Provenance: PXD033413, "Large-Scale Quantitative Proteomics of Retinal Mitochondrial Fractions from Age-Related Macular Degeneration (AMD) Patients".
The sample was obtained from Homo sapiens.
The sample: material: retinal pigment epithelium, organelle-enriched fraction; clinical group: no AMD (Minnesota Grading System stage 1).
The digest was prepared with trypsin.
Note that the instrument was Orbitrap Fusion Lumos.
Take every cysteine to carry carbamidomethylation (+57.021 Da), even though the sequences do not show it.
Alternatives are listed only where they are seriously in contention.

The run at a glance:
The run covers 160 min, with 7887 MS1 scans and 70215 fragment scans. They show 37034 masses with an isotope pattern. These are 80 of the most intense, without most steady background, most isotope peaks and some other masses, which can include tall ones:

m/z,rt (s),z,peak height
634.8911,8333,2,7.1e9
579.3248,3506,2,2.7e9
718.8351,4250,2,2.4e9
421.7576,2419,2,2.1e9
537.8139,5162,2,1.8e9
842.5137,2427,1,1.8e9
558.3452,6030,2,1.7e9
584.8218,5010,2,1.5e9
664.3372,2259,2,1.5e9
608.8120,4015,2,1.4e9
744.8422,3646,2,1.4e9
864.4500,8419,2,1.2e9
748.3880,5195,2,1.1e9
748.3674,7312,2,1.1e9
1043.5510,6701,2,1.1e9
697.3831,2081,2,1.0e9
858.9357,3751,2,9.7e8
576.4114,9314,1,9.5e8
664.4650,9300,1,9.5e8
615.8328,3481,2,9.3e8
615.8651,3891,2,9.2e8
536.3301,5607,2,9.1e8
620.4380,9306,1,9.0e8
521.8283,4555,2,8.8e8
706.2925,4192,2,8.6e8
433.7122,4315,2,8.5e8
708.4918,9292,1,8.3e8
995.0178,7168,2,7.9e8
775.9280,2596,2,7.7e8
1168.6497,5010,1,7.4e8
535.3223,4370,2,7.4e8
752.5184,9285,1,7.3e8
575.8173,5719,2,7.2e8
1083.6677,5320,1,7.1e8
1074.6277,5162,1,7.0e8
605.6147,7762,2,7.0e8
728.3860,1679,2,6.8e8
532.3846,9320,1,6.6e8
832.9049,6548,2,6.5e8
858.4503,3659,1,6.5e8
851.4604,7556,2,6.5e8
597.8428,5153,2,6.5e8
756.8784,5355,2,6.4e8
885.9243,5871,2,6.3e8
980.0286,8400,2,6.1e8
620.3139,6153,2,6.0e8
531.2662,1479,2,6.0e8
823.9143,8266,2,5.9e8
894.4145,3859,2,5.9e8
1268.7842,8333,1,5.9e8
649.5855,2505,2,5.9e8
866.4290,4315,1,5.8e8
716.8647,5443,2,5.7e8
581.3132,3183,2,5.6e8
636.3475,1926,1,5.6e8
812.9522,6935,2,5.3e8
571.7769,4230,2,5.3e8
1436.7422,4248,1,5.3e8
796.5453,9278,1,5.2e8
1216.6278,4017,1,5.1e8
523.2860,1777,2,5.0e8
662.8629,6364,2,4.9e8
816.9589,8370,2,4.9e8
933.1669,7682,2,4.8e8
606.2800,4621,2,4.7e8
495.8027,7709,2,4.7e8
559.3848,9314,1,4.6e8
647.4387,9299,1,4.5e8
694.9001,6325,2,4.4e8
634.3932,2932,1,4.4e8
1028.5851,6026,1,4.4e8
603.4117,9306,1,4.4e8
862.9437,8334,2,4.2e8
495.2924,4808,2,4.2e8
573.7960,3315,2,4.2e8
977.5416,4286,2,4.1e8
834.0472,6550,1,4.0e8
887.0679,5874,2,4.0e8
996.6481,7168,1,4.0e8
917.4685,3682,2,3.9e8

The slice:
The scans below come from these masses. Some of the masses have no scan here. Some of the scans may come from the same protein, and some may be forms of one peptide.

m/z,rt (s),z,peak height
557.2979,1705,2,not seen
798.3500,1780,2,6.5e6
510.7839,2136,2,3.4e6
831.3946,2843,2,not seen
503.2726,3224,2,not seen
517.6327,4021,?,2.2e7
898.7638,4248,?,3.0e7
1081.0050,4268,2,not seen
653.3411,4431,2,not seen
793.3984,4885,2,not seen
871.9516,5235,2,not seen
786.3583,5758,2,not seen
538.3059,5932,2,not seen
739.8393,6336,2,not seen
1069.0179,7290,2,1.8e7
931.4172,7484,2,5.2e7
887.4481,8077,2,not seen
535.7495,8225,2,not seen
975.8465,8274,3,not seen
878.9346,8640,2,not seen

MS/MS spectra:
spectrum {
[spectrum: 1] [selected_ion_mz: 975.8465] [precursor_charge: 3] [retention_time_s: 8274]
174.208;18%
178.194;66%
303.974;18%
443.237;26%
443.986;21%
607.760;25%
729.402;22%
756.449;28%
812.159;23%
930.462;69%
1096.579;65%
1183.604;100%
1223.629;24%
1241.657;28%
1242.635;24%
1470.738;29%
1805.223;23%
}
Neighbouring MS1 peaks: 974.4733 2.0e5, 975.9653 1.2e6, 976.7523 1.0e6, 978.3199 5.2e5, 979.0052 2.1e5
Putative peptide: YRIPADVDPLTITSSLSSD[Dehydrated]GVLTVNGPR - 25%; or YRIPADVDPLTITSSLSS[Dehydrated]DGVLTVNGPR - 10%
From: Alpha-crystallin B chain (CRYAB, P02511), if the peptide is right
Annotated peaks under the best match: 1183.604 is y12+ | 930.462 is b8+ | 1096.579 is y11+ | 1470.738 is y15+ | 1241.657 is b11+ | 756.449 is y7+ | 443.237 is y4+ | 1223.629 is b11-H2O+

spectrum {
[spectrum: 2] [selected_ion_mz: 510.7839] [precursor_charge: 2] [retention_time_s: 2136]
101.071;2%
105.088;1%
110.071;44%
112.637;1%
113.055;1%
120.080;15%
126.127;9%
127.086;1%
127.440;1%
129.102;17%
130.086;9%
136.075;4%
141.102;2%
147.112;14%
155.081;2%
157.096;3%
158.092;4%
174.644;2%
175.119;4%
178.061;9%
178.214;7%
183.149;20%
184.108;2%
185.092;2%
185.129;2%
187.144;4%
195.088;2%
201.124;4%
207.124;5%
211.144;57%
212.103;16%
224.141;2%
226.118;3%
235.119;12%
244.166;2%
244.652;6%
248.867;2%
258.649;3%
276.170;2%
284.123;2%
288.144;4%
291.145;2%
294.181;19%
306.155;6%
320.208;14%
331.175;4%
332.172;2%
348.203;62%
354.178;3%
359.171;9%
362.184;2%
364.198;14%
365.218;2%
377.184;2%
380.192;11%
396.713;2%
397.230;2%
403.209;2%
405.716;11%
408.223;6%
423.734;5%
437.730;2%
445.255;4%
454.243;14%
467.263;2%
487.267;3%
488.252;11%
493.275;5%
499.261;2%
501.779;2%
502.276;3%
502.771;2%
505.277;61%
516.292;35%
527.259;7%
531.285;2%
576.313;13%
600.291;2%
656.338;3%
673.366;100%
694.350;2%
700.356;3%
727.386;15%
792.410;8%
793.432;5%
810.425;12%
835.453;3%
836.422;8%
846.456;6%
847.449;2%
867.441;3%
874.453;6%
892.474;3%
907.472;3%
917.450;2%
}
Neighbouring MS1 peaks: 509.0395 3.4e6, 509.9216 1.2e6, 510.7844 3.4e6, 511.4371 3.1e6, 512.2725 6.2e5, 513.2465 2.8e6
Putative peptide: no confident match

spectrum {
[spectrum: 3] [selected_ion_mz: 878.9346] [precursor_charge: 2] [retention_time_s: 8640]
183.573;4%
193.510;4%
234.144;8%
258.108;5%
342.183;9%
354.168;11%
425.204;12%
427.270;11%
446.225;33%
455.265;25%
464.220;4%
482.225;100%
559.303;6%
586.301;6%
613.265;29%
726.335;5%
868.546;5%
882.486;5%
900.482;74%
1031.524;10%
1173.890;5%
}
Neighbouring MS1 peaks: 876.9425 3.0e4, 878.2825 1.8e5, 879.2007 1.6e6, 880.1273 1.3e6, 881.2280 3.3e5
Putative peptide: [Gln->pyro-Glu]-QLEAGMLMPPFIPDSK - 99%
From: Rhodopsin kinase GRK1 (GRK1, Q15835)
Annotated peaks: 482.225 is b5+ | 900.482 is y8+ | 446.225 is y4+ | 613.265 is b6+ | 455.265 is int. PPFI | 425.204 is b4+ | 354.168 is b3+ | 1031.524 is y9+ | 342.183 is int. LMP | 234.144 is y2+ | 559.303 is y5+ | 258.108 is int. EAG

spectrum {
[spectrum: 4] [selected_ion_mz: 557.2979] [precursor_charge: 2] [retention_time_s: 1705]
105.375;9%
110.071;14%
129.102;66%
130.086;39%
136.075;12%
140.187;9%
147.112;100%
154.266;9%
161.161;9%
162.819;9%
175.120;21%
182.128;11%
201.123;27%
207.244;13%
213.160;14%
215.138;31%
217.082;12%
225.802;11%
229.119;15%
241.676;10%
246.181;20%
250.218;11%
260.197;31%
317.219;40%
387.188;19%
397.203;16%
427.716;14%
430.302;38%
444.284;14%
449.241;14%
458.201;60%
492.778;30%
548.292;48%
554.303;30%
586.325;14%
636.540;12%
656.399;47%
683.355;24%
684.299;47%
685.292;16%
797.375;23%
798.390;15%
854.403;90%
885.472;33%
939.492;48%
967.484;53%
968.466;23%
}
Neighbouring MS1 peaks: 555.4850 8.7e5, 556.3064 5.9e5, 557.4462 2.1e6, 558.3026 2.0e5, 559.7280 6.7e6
Putative peptide: EGRDPELGLK - 99%
From: Elongation factor Tu, mitochondrial (TUFM, P49411)
Annotated peaks: 147.112 is y1+ | 854.403 is b8+ | 129.102 is y1-H2O+ | 458.201 is b4+ | 967.484 is b9+ | 548.292 is p-H2O++ | 939.492 is a9+ | 656.399 is y6+ | 684.299 is b6+ | 317.219 is y3+ | 130.086 is y1-NH3+ | 430.302 is y4+ | 260.197 is y2+ | 492.778 is y9++ | 797.375 is b7+

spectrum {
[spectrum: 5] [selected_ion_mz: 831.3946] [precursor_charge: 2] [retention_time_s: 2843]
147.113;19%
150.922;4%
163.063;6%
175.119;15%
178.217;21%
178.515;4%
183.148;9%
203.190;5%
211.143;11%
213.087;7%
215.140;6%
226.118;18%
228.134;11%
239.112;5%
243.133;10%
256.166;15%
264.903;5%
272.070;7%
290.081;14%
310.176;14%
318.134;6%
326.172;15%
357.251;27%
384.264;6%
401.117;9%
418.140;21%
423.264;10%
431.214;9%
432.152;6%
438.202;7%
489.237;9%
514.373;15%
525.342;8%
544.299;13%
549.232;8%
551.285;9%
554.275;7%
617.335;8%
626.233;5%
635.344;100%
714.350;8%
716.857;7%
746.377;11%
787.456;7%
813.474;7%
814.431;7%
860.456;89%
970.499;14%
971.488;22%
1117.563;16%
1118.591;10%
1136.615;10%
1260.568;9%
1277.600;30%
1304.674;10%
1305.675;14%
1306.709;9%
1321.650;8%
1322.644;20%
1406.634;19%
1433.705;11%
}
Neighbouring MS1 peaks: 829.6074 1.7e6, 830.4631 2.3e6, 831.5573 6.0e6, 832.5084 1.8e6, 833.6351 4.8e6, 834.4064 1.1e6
Putative peptide: AAIECEQPQPDLYK - 99%
From: Phospholipid-transporting ATPase IG (ATP11C, Q8NB49)
Annotated peaks: 635.344 is y5+ | 860.456 is y7+ | 1277.600 is y10+ | 971.488 is y8-NH3+ | 418.140 is int. CEQ | 1406.634 is y11+ | 147.113 is y1+ | 226.118 is int. QP | 1117.563 is y9+ | 326.172 is int. PDL | 256.166 is b3+ | 290.081 is int. EC | 310.176 is y2+ | 970.499 is y8-H2O+ | 746.377 is y6-NH3+ | 243.133 is int. IE | 423.264 is y3+ | 1260.568 is y10-NH3+ | 551.285 is int. PQPDL | 489.237 is int. PDLY | 617.335 is y5-H2O+ | 714.350 is int. PQPDLY | 438.202 is int. PQPD | 272.070 is int. EC-H2O | 213.087 is int. PD | 215.140 is int. IE-CO

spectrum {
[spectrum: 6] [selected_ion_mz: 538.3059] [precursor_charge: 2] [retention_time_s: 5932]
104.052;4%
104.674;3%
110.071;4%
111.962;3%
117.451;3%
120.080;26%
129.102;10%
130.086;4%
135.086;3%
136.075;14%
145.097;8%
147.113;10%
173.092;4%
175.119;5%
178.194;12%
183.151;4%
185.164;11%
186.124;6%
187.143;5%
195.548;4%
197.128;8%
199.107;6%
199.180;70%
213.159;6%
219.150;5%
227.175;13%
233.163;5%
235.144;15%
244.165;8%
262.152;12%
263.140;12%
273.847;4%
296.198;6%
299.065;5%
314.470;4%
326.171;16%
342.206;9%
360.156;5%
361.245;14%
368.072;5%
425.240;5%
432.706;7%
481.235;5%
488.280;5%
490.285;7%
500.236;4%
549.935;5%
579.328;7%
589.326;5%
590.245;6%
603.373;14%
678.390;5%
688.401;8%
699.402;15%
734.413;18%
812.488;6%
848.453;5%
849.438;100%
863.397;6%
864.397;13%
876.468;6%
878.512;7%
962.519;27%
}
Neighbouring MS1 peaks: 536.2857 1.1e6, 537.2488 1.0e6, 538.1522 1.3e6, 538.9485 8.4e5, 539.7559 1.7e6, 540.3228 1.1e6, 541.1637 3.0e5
Putative peptide: LLDMIETLK - 99%
From: Phosphatidylcholine:ceramide cholinephosphotransferase 1 (SGMS1, Q86VZ5)
Annotated peaks: 849.438 is y7+ | 199.180 is a2+ | 962.519 is y8+ | 734.413 is y6+ | 361.245 is y3+ | 603.373 is y5+ | 227.175 is b2+ | 129.102 is y1-H2O+ | 147.113 is y1+ | 342.206 is b3+ | 490.285 is y4+ | 360.156 is int. LDM | 130.086 is y1-NH3+ | 104.052 is Imm-M

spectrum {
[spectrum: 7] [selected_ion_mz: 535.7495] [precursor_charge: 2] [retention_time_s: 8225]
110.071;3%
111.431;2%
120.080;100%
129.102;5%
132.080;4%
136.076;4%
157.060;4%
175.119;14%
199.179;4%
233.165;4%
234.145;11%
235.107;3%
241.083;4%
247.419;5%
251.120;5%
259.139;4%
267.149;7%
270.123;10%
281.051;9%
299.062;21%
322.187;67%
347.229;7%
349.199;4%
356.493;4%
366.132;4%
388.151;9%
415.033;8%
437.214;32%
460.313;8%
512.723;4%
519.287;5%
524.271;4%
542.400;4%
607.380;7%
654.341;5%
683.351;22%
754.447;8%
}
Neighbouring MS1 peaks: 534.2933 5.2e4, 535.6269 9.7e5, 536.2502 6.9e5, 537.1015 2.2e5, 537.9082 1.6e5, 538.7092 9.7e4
Putative peptide: [Gln->pyro-Glu]-QEFFVDFR - 99%
From: Inhibin beta C chain (INHBC, P55103)
Annotated peaks: 120.080 is Imm-F | 322.187 is y2+ | 437.214 is y3+ | 683.351 is y5+ | 175.119 is y1+ | 388.151 is b3+ | 241.083 is b2+
Looks chimeric with: EWFFLISK [z=2] - 234.145 is y2+ | 347.229 is y3+ | 460.313 is y4+ | 607.380 is y5+ | 754.447 is y6+

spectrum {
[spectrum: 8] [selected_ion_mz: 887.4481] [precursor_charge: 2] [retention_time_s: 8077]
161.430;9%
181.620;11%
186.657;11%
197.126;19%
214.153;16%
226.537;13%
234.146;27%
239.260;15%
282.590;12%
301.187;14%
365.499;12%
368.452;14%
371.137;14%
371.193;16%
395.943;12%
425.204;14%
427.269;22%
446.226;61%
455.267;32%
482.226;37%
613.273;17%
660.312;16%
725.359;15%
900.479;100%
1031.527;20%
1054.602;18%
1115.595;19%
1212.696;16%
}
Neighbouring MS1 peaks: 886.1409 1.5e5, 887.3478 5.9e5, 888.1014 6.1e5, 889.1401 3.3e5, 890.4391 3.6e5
Against scan 3, the neutral mass is about 17.03 Da heavier. The peaks in common include that scan's y2+, y4+, y8+ and y9+. Shifted by that mass: scan 3's b3+ to 371.193.
Putative peptide: QLEAGMLMPPFIPDSK - 90%
From: Rhodopsin kinase GRK1 (GRK1, Q15835)
Annotated peaks: 900.479 is y8+ | 446.226 is y4+ | 482.226 is b5-NH3+ | 455.267 is int. PPFI | 234.146 is y2+ | 1031.527 is y9+ | 613.273 is b6-NH3+ | 371.193 is b3+ | 214.153 is a2+ | 425.204 is b4-NH3+

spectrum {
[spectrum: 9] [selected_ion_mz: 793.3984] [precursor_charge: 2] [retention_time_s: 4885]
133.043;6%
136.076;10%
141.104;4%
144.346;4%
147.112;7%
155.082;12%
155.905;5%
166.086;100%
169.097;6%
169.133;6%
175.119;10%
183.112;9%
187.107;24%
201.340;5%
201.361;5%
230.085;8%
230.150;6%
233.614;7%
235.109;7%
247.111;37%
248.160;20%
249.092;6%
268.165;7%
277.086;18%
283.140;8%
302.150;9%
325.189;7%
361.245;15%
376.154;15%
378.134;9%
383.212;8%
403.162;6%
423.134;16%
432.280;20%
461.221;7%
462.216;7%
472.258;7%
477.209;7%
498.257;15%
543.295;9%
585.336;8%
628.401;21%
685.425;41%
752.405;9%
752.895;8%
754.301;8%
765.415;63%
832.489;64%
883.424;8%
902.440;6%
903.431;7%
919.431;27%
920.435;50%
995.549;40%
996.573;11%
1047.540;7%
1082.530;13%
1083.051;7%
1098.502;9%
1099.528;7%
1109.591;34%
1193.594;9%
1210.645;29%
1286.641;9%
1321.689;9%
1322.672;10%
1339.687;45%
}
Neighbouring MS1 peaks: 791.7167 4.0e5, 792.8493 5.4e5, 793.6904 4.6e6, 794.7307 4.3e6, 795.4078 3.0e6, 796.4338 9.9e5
Putative peptide: VM[Oxidation]ETNYFGPVALTK - 99%
From: Dehydrogenase/reductase SDR family member 7B (DHRS7B, Q6IAN0)
Annotated peaks: 832.489 is y8+ | 1339.687 is y12+ | 685.425 is y7+ | 995.549 is y9+ | 247.111 is b2+ | 1109.591 is y10+ | 1210.645 is y11+ | 628.401 is y6+ | 248.160 is y2+ | 432.280 is y4+ | 277.086 is int. M[Oxidation]E | 376.154 is b3+ | 361.245 is y3+ | 155.082 is int. GP | 1322.672 is y12-NH3+ | 136.076 is Imm-Y | 1321.689 is y12-H2O+ | 183.112 is b2-CH4SO+ | 378.134 is int. M[Oxidation]ET | 302.150 is int. FGP | 754.301 is b6+ | 268.165 is int. PVA | 147.112 is y1+ | 230.150 is y2-H2O+ | 249.092 is int. M[Oxidation]E-CO

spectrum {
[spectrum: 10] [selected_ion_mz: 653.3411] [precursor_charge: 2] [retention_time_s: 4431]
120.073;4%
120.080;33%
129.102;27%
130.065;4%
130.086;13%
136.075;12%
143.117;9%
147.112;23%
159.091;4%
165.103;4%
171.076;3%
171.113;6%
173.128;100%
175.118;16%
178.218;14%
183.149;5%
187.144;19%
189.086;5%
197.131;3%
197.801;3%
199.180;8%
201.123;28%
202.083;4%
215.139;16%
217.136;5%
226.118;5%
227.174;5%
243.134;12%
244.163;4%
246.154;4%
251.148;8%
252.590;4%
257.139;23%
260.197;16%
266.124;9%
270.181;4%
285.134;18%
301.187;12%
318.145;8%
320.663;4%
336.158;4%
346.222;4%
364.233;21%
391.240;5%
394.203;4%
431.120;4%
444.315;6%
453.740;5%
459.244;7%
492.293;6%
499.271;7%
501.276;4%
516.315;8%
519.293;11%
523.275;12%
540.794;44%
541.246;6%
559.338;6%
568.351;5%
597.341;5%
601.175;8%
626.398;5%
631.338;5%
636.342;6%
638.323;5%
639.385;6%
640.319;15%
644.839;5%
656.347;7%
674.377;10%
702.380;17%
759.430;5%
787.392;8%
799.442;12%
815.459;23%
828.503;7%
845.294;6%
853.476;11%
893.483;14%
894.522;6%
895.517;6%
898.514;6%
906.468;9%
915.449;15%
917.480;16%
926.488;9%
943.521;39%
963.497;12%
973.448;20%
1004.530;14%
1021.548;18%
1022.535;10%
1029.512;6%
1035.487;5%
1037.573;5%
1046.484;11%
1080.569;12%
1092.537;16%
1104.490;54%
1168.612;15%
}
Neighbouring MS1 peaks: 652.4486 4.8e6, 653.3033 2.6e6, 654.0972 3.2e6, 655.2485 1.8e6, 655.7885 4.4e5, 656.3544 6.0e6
Putative peptide: HFQQVFQMLK - 99%
From: Probable arginine--tRNA ligase, mitochondrial (RARS2, Q5T160)
Annotated peaks: 120.080 is Imm-F | 129.102 is y1-H2O+ | 257.139 is a2+ | 147.112 is y1+ | 1021.548 is y8+ | 285.134 is b2+ | 260.197 is y2+ | 1168.612 is y9+ | 640.319 is b5+ | 915.449 is b7+ | 1004.530 is y8-NH3+ | 893.483 is y7+ | 130.086 is y1-NH3+ | 519.293 is y4+ | 1046.484 is b8+ | 787.392 is b6+ | 541.246 is b4+ | 391.240 is y3+ | 320.663 is b5++
Looks chimeric with: LLHQLADLVER [z=2] - 175.118 is y1+ | 227.174 is b2+ | 364.233 is b3+ | 492.293 is b4+ | 516.315 is y4+ | 631.338 is y5+ | 702.380 is y6+ | 815.459 is y7+ | 943.521 is y8+ | 1080.569 is y9+

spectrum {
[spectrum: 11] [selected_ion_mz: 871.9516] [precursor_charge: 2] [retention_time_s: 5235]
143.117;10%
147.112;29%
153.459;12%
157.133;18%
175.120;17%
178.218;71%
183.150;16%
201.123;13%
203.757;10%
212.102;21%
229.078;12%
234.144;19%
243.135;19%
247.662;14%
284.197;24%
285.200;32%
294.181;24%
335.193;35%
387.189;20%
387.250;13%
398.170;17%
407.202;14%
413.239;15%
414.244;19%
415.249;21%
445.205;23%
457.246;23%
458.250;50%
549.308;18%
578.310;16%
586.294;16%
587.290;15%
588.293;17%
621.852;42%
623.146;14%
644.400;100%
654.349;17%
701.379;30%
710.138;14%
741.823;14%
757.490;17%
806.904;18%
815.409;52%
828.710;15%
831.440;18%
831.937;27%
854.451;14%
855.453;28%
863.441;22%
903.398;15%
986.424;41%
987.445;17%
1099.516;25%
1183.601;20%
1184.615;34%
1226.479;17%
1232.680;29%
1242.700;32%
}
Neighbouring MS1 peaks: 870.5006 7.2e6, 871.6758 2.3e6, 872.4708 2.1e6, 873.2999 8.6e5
Putative peptide: IPNGENETMIPVLTSK - 90%
From: Calcium-transporting ATPase type 2C member 1 (ATP2C1, P98194)
Annotated peaks: 644.400 is y6+ | 815.409 is y15++ | 986.424 is b9+ | 335.193 is y3+ | 147.112 is y1+ | 1232.680 is y11+ | 1099.516 is b10+ | 863.441 is p-NH3++ | 234.144 is y2+ | 806.904 is y15-NH3++ | 398.170 is int. PNGE | 757.490 is y7+ | 183.150 is a2+

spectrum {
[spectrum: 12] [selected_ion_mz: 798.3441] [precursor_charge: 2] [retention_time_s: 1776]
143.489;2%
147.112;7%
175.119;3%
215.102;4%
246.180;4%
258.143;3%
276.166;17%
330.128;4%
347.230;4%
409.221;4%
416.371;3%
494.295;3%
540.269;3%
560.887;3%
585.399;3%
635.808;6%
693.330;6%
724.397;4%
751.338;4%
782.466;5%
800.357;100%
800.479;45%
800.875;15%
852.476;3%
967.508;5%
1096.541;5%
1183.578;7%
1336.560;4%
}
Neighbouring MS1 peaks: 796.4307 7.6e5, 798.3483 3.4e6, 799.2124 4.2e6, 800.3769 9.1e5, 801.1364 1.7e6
Putative peptide: no confident match

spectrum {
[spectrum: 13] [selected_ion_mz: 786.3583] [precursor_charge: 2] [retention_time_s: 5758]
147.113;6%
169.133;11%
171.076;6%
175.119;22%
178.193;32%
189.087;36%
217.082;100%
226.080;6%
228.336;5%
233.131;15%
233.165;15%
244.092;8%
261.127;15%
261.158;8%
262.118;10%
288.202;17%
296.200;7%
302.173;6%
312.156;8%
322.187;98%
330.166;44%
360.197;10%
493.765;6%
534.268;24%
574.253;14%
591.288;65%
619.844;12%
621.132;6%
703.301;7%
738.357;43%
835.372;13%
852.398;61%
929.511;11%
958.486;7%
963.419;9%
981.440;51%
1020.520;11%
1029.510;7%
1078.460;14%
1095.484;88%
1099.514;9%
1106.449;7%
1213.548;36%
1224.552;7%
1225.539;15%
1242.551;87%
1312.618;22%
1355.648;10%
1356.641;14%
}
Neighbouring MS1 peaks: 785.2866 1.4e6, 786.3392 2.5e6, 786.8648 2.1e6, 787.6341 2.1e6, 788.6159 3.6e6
Putative peptide: SEIFNENFGPDFR - 99%
From: Solute carrier family 12 member 2 (SLC12A2, P55011)
Annotated peaks: 217.082 is b2+ | 322.187 is y2+ | 1095.484 is y9+ | 1242.551 is y10+ | 852.398 is y7+ | 981.440 is b8+ | 330.166 is b3+ | 738.357 is y6+ | 189.087 is a2+ | 534.268 is y4+ | 175.119 is y1+ | 233.165 is int. IF-CO | 1225.539 is y10-NH3+ | 1078.460 is y9-NH3+ | 574.253 is b5-NH3+ | 1356.641 is y11+ iso1 | 835.372 is y7-NH3+ | 262.118 is int. FN | 1355.648 is y11+ | 963.419 is b8-H2O+ | 312.156 is b3-H2O+ | 244.092 is int. NE | 261.158 is int. IF | 703.301 is b6-NH3+ | 1224.552 is y10-H2O+ | 226.080 is int. NE-H2O | 302.173 is a3+

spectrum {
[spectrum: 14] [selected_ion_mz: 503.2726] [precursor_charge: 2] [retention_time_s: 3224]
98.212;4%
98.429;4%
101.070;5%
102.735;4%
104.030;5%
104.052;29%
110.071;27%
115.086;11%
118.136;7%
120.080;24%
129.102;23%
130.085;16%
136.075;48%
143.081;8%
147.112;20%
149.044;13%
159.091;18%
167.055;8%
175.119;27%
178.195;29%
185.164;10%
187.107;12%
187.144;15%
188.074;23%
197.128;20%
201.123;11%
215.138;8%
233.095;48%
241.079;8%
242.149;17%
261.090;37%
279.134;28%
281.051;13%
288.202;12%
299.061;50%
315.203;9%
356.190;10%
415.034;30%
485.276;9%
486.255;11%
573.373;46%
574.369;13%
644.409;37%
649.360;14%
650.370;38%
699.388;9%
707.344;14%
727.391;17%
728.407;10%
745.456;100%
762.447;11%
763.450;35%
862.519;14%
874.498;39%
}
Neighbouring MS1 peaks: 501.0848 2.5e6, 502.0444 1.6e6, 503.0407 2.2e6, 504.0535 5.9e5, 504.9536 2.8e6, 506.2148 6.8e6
Putative peptide: METAATLLR - 99%
From: Superkiller complex protein 2 (SKIC2, Q15477)
Annotated peaks: 745.456 is y7+ | 233.095 is a2+ | 573.373 is y5+ | 874.498 is y8+ | 261.090 is b2+ | 644.409 is y6+ | 104.052 is Imm-M | 175.119 is y1+ | 288.202 is y2+

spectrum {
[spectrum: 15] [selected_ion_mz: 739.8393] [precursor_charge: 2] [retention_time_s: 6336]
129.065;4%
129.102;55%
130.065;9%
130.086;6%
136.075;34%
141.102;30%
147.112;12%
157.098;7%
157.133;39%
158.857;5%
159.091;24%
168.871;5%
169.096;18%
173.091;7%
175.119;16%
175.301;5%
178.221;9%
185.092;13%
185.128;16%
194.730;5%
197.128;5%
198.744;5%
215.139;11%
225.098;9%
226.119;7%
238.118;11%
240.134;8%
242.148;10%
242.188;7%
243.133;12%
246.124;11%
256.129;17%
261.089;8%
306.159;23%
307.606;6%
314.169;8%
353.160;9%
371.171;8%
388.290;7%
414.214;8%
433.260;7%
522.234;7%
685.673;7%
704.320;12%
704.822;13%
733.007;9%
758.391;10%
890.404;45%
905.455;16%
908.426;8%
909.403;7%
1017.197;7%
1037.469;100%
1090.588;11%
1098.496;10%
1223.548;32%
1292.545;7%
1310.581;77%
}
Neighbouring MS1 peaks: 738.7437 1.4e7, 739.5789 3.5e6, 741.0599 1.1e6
Putative peptide: APSWFD[Dehydrated]TGLSEMR - 50%; or APSWFDT[Dehydrated]GLSEMR - 35%
From: Alpha-crystallin B chain (CRYAB, P02511)
Annotated peaks under the best match: 1037.469 is y9+ | 1310.581 is y11+ | 890.404 is y8+ | 1223.548 is y10+ | 141.102 is a2+ | 159.091 is Imm-W | 306.159 is y2+ | 169.096 is b2+ | 256.129 is b3+ | 175.119 is y1+ | 704.822 is y12++ iso1 | 185.092 is int. PS | 704.320 is y12++ | 238.118 is b3-H2O+ | 353.160 is int. PSW-H2O | 371.171 is int. PSW | 261.089 is int. EM | 157.098 is int. PS-CO | 522.234 is y4+

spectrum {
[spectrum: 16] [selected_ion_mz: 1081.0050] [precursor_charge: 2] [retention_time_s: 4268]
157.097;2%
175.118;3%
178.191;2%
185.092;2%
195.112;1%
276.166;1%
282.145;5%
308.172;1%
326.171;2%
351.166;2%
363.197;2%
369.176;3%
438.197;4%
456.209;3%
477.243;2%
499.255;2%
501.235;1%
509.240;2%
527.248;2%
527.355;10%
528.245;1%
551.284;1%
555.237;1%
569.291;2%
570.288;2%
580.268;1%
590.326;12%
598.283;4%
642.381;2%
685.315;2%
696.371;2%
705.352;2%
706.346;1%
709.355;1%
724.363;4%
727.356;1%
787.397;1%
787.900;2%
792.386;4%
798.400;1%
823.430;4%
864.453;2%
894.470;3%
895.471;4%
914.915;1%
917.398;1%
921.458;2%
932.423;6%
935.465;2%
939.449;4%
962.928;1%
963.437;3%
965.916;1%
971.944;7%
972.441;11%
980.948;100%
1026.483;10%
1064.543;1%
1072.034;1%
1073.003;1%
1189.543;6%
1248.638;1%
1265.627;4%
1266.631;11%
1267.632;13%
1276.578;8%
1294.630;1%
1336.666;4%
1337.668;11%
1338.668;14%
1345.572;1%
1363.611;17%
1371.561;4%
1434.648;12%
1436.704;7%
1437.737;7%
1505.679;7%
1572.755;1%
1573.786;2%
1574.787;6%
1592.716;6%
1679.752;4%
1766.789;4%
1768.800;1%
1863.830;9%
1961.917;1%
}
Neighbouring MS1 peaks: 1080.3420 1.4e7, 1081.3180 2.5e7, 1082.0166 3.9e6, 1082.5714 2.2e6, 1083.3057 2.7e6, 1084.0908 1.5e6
Putative peptide: LSPPSSSAASSYSFSDLNSTR - 99%
From: Emerin (EMD, P50402)
Annotated peaks: 980.948 is y19++ | 1363.611 is y12+ | 590.326 is y5+ | 1434.648 is y13+ | 972.441 is y19-NH3++ | 1026.483 is y9+ | 1863.830 is y18+ | 1276.578 is y11+ | 971.944 is y19-H2O++ | 1505.679 is y14+ | 1189.543 is y10+ | 1592.716 is y15+ | 932.423 is y18++ | 282.145 is int. SPP | 1766.789 is y17+ | 939.449 is y8+ | 792.386 is y7+ | 1679.752 is y16+ | 456.209 is int. PPSSS | 369.176 is int. SPPS | 175.118 is y1+ | 527.248 is int. PPSSSA | 477.243 is y4+ | 157.097 is int. SP-CO | 705.352 is y6+ | 363.197 is y3+ | 185.092 is int. SP | 569.291 is b6+ | 551.284 is b6-H2O+ | 276.166 is y2+ | 709.355 is b8-H2O+ | 727.356 is b8+ | 195.112 is int. PP | 798.400 is b9+
Looks chimeric with: AEATTLHVAPQGTAMAVSTFR [z=2] - 724.363 is b7+ | 823.430 is b8+ | 894.470 is b9+ | 1265.627 is y12+ | 1336.666 is y13+

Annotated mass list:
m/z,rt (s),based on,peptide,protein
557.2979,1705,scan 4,EGRDPELGLK,TUFM
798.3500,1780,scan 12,no label,-
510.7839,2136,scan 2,no label,-
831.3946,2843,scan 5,AAIECEQPQPDLYK,ATP11C
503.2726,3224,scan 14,METAATLLR,SKIC2
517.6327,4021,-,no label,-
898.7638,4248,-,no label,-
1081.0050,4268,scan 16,LSPPSSSAASSYSFSDLNSTR,EMD
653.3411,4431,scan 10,HFQQVFQMLK,RARS2
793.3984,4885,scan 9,VM[Oxidation]ETNYFGPVALTK,DHRS7B
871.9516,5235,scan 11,IPNGENETMIPVLTSK,ATP2C1
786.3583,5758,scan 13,SEIFNENFGPDFR,SLC12A2
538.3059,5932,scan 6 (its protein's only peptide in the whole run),LLDMIETLK,SGMS1 (rests on one peptide)
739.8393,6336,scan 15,APSWFD[Dehydrated]TGLSEMR (site uncertain),CRYAB
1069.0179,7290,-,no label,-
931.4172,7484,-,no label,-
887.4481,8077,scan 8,QLEAGMLMPPFIPDSK,GRK1
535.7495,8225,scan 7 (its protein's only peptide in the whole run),[Gln->pyro-Glu]-QEFFVDFR,INHBC (rests on one peptide)
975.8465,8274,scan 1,YRIPADVDPLTITSSLSSD[Dehydrated]GVLTVNGPR (only a guess),"CRYAB, if the peptide is right"
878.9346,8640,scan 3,[Gln->pyro-Glu]-QLEAGMLMPPFIPDSK,GRK1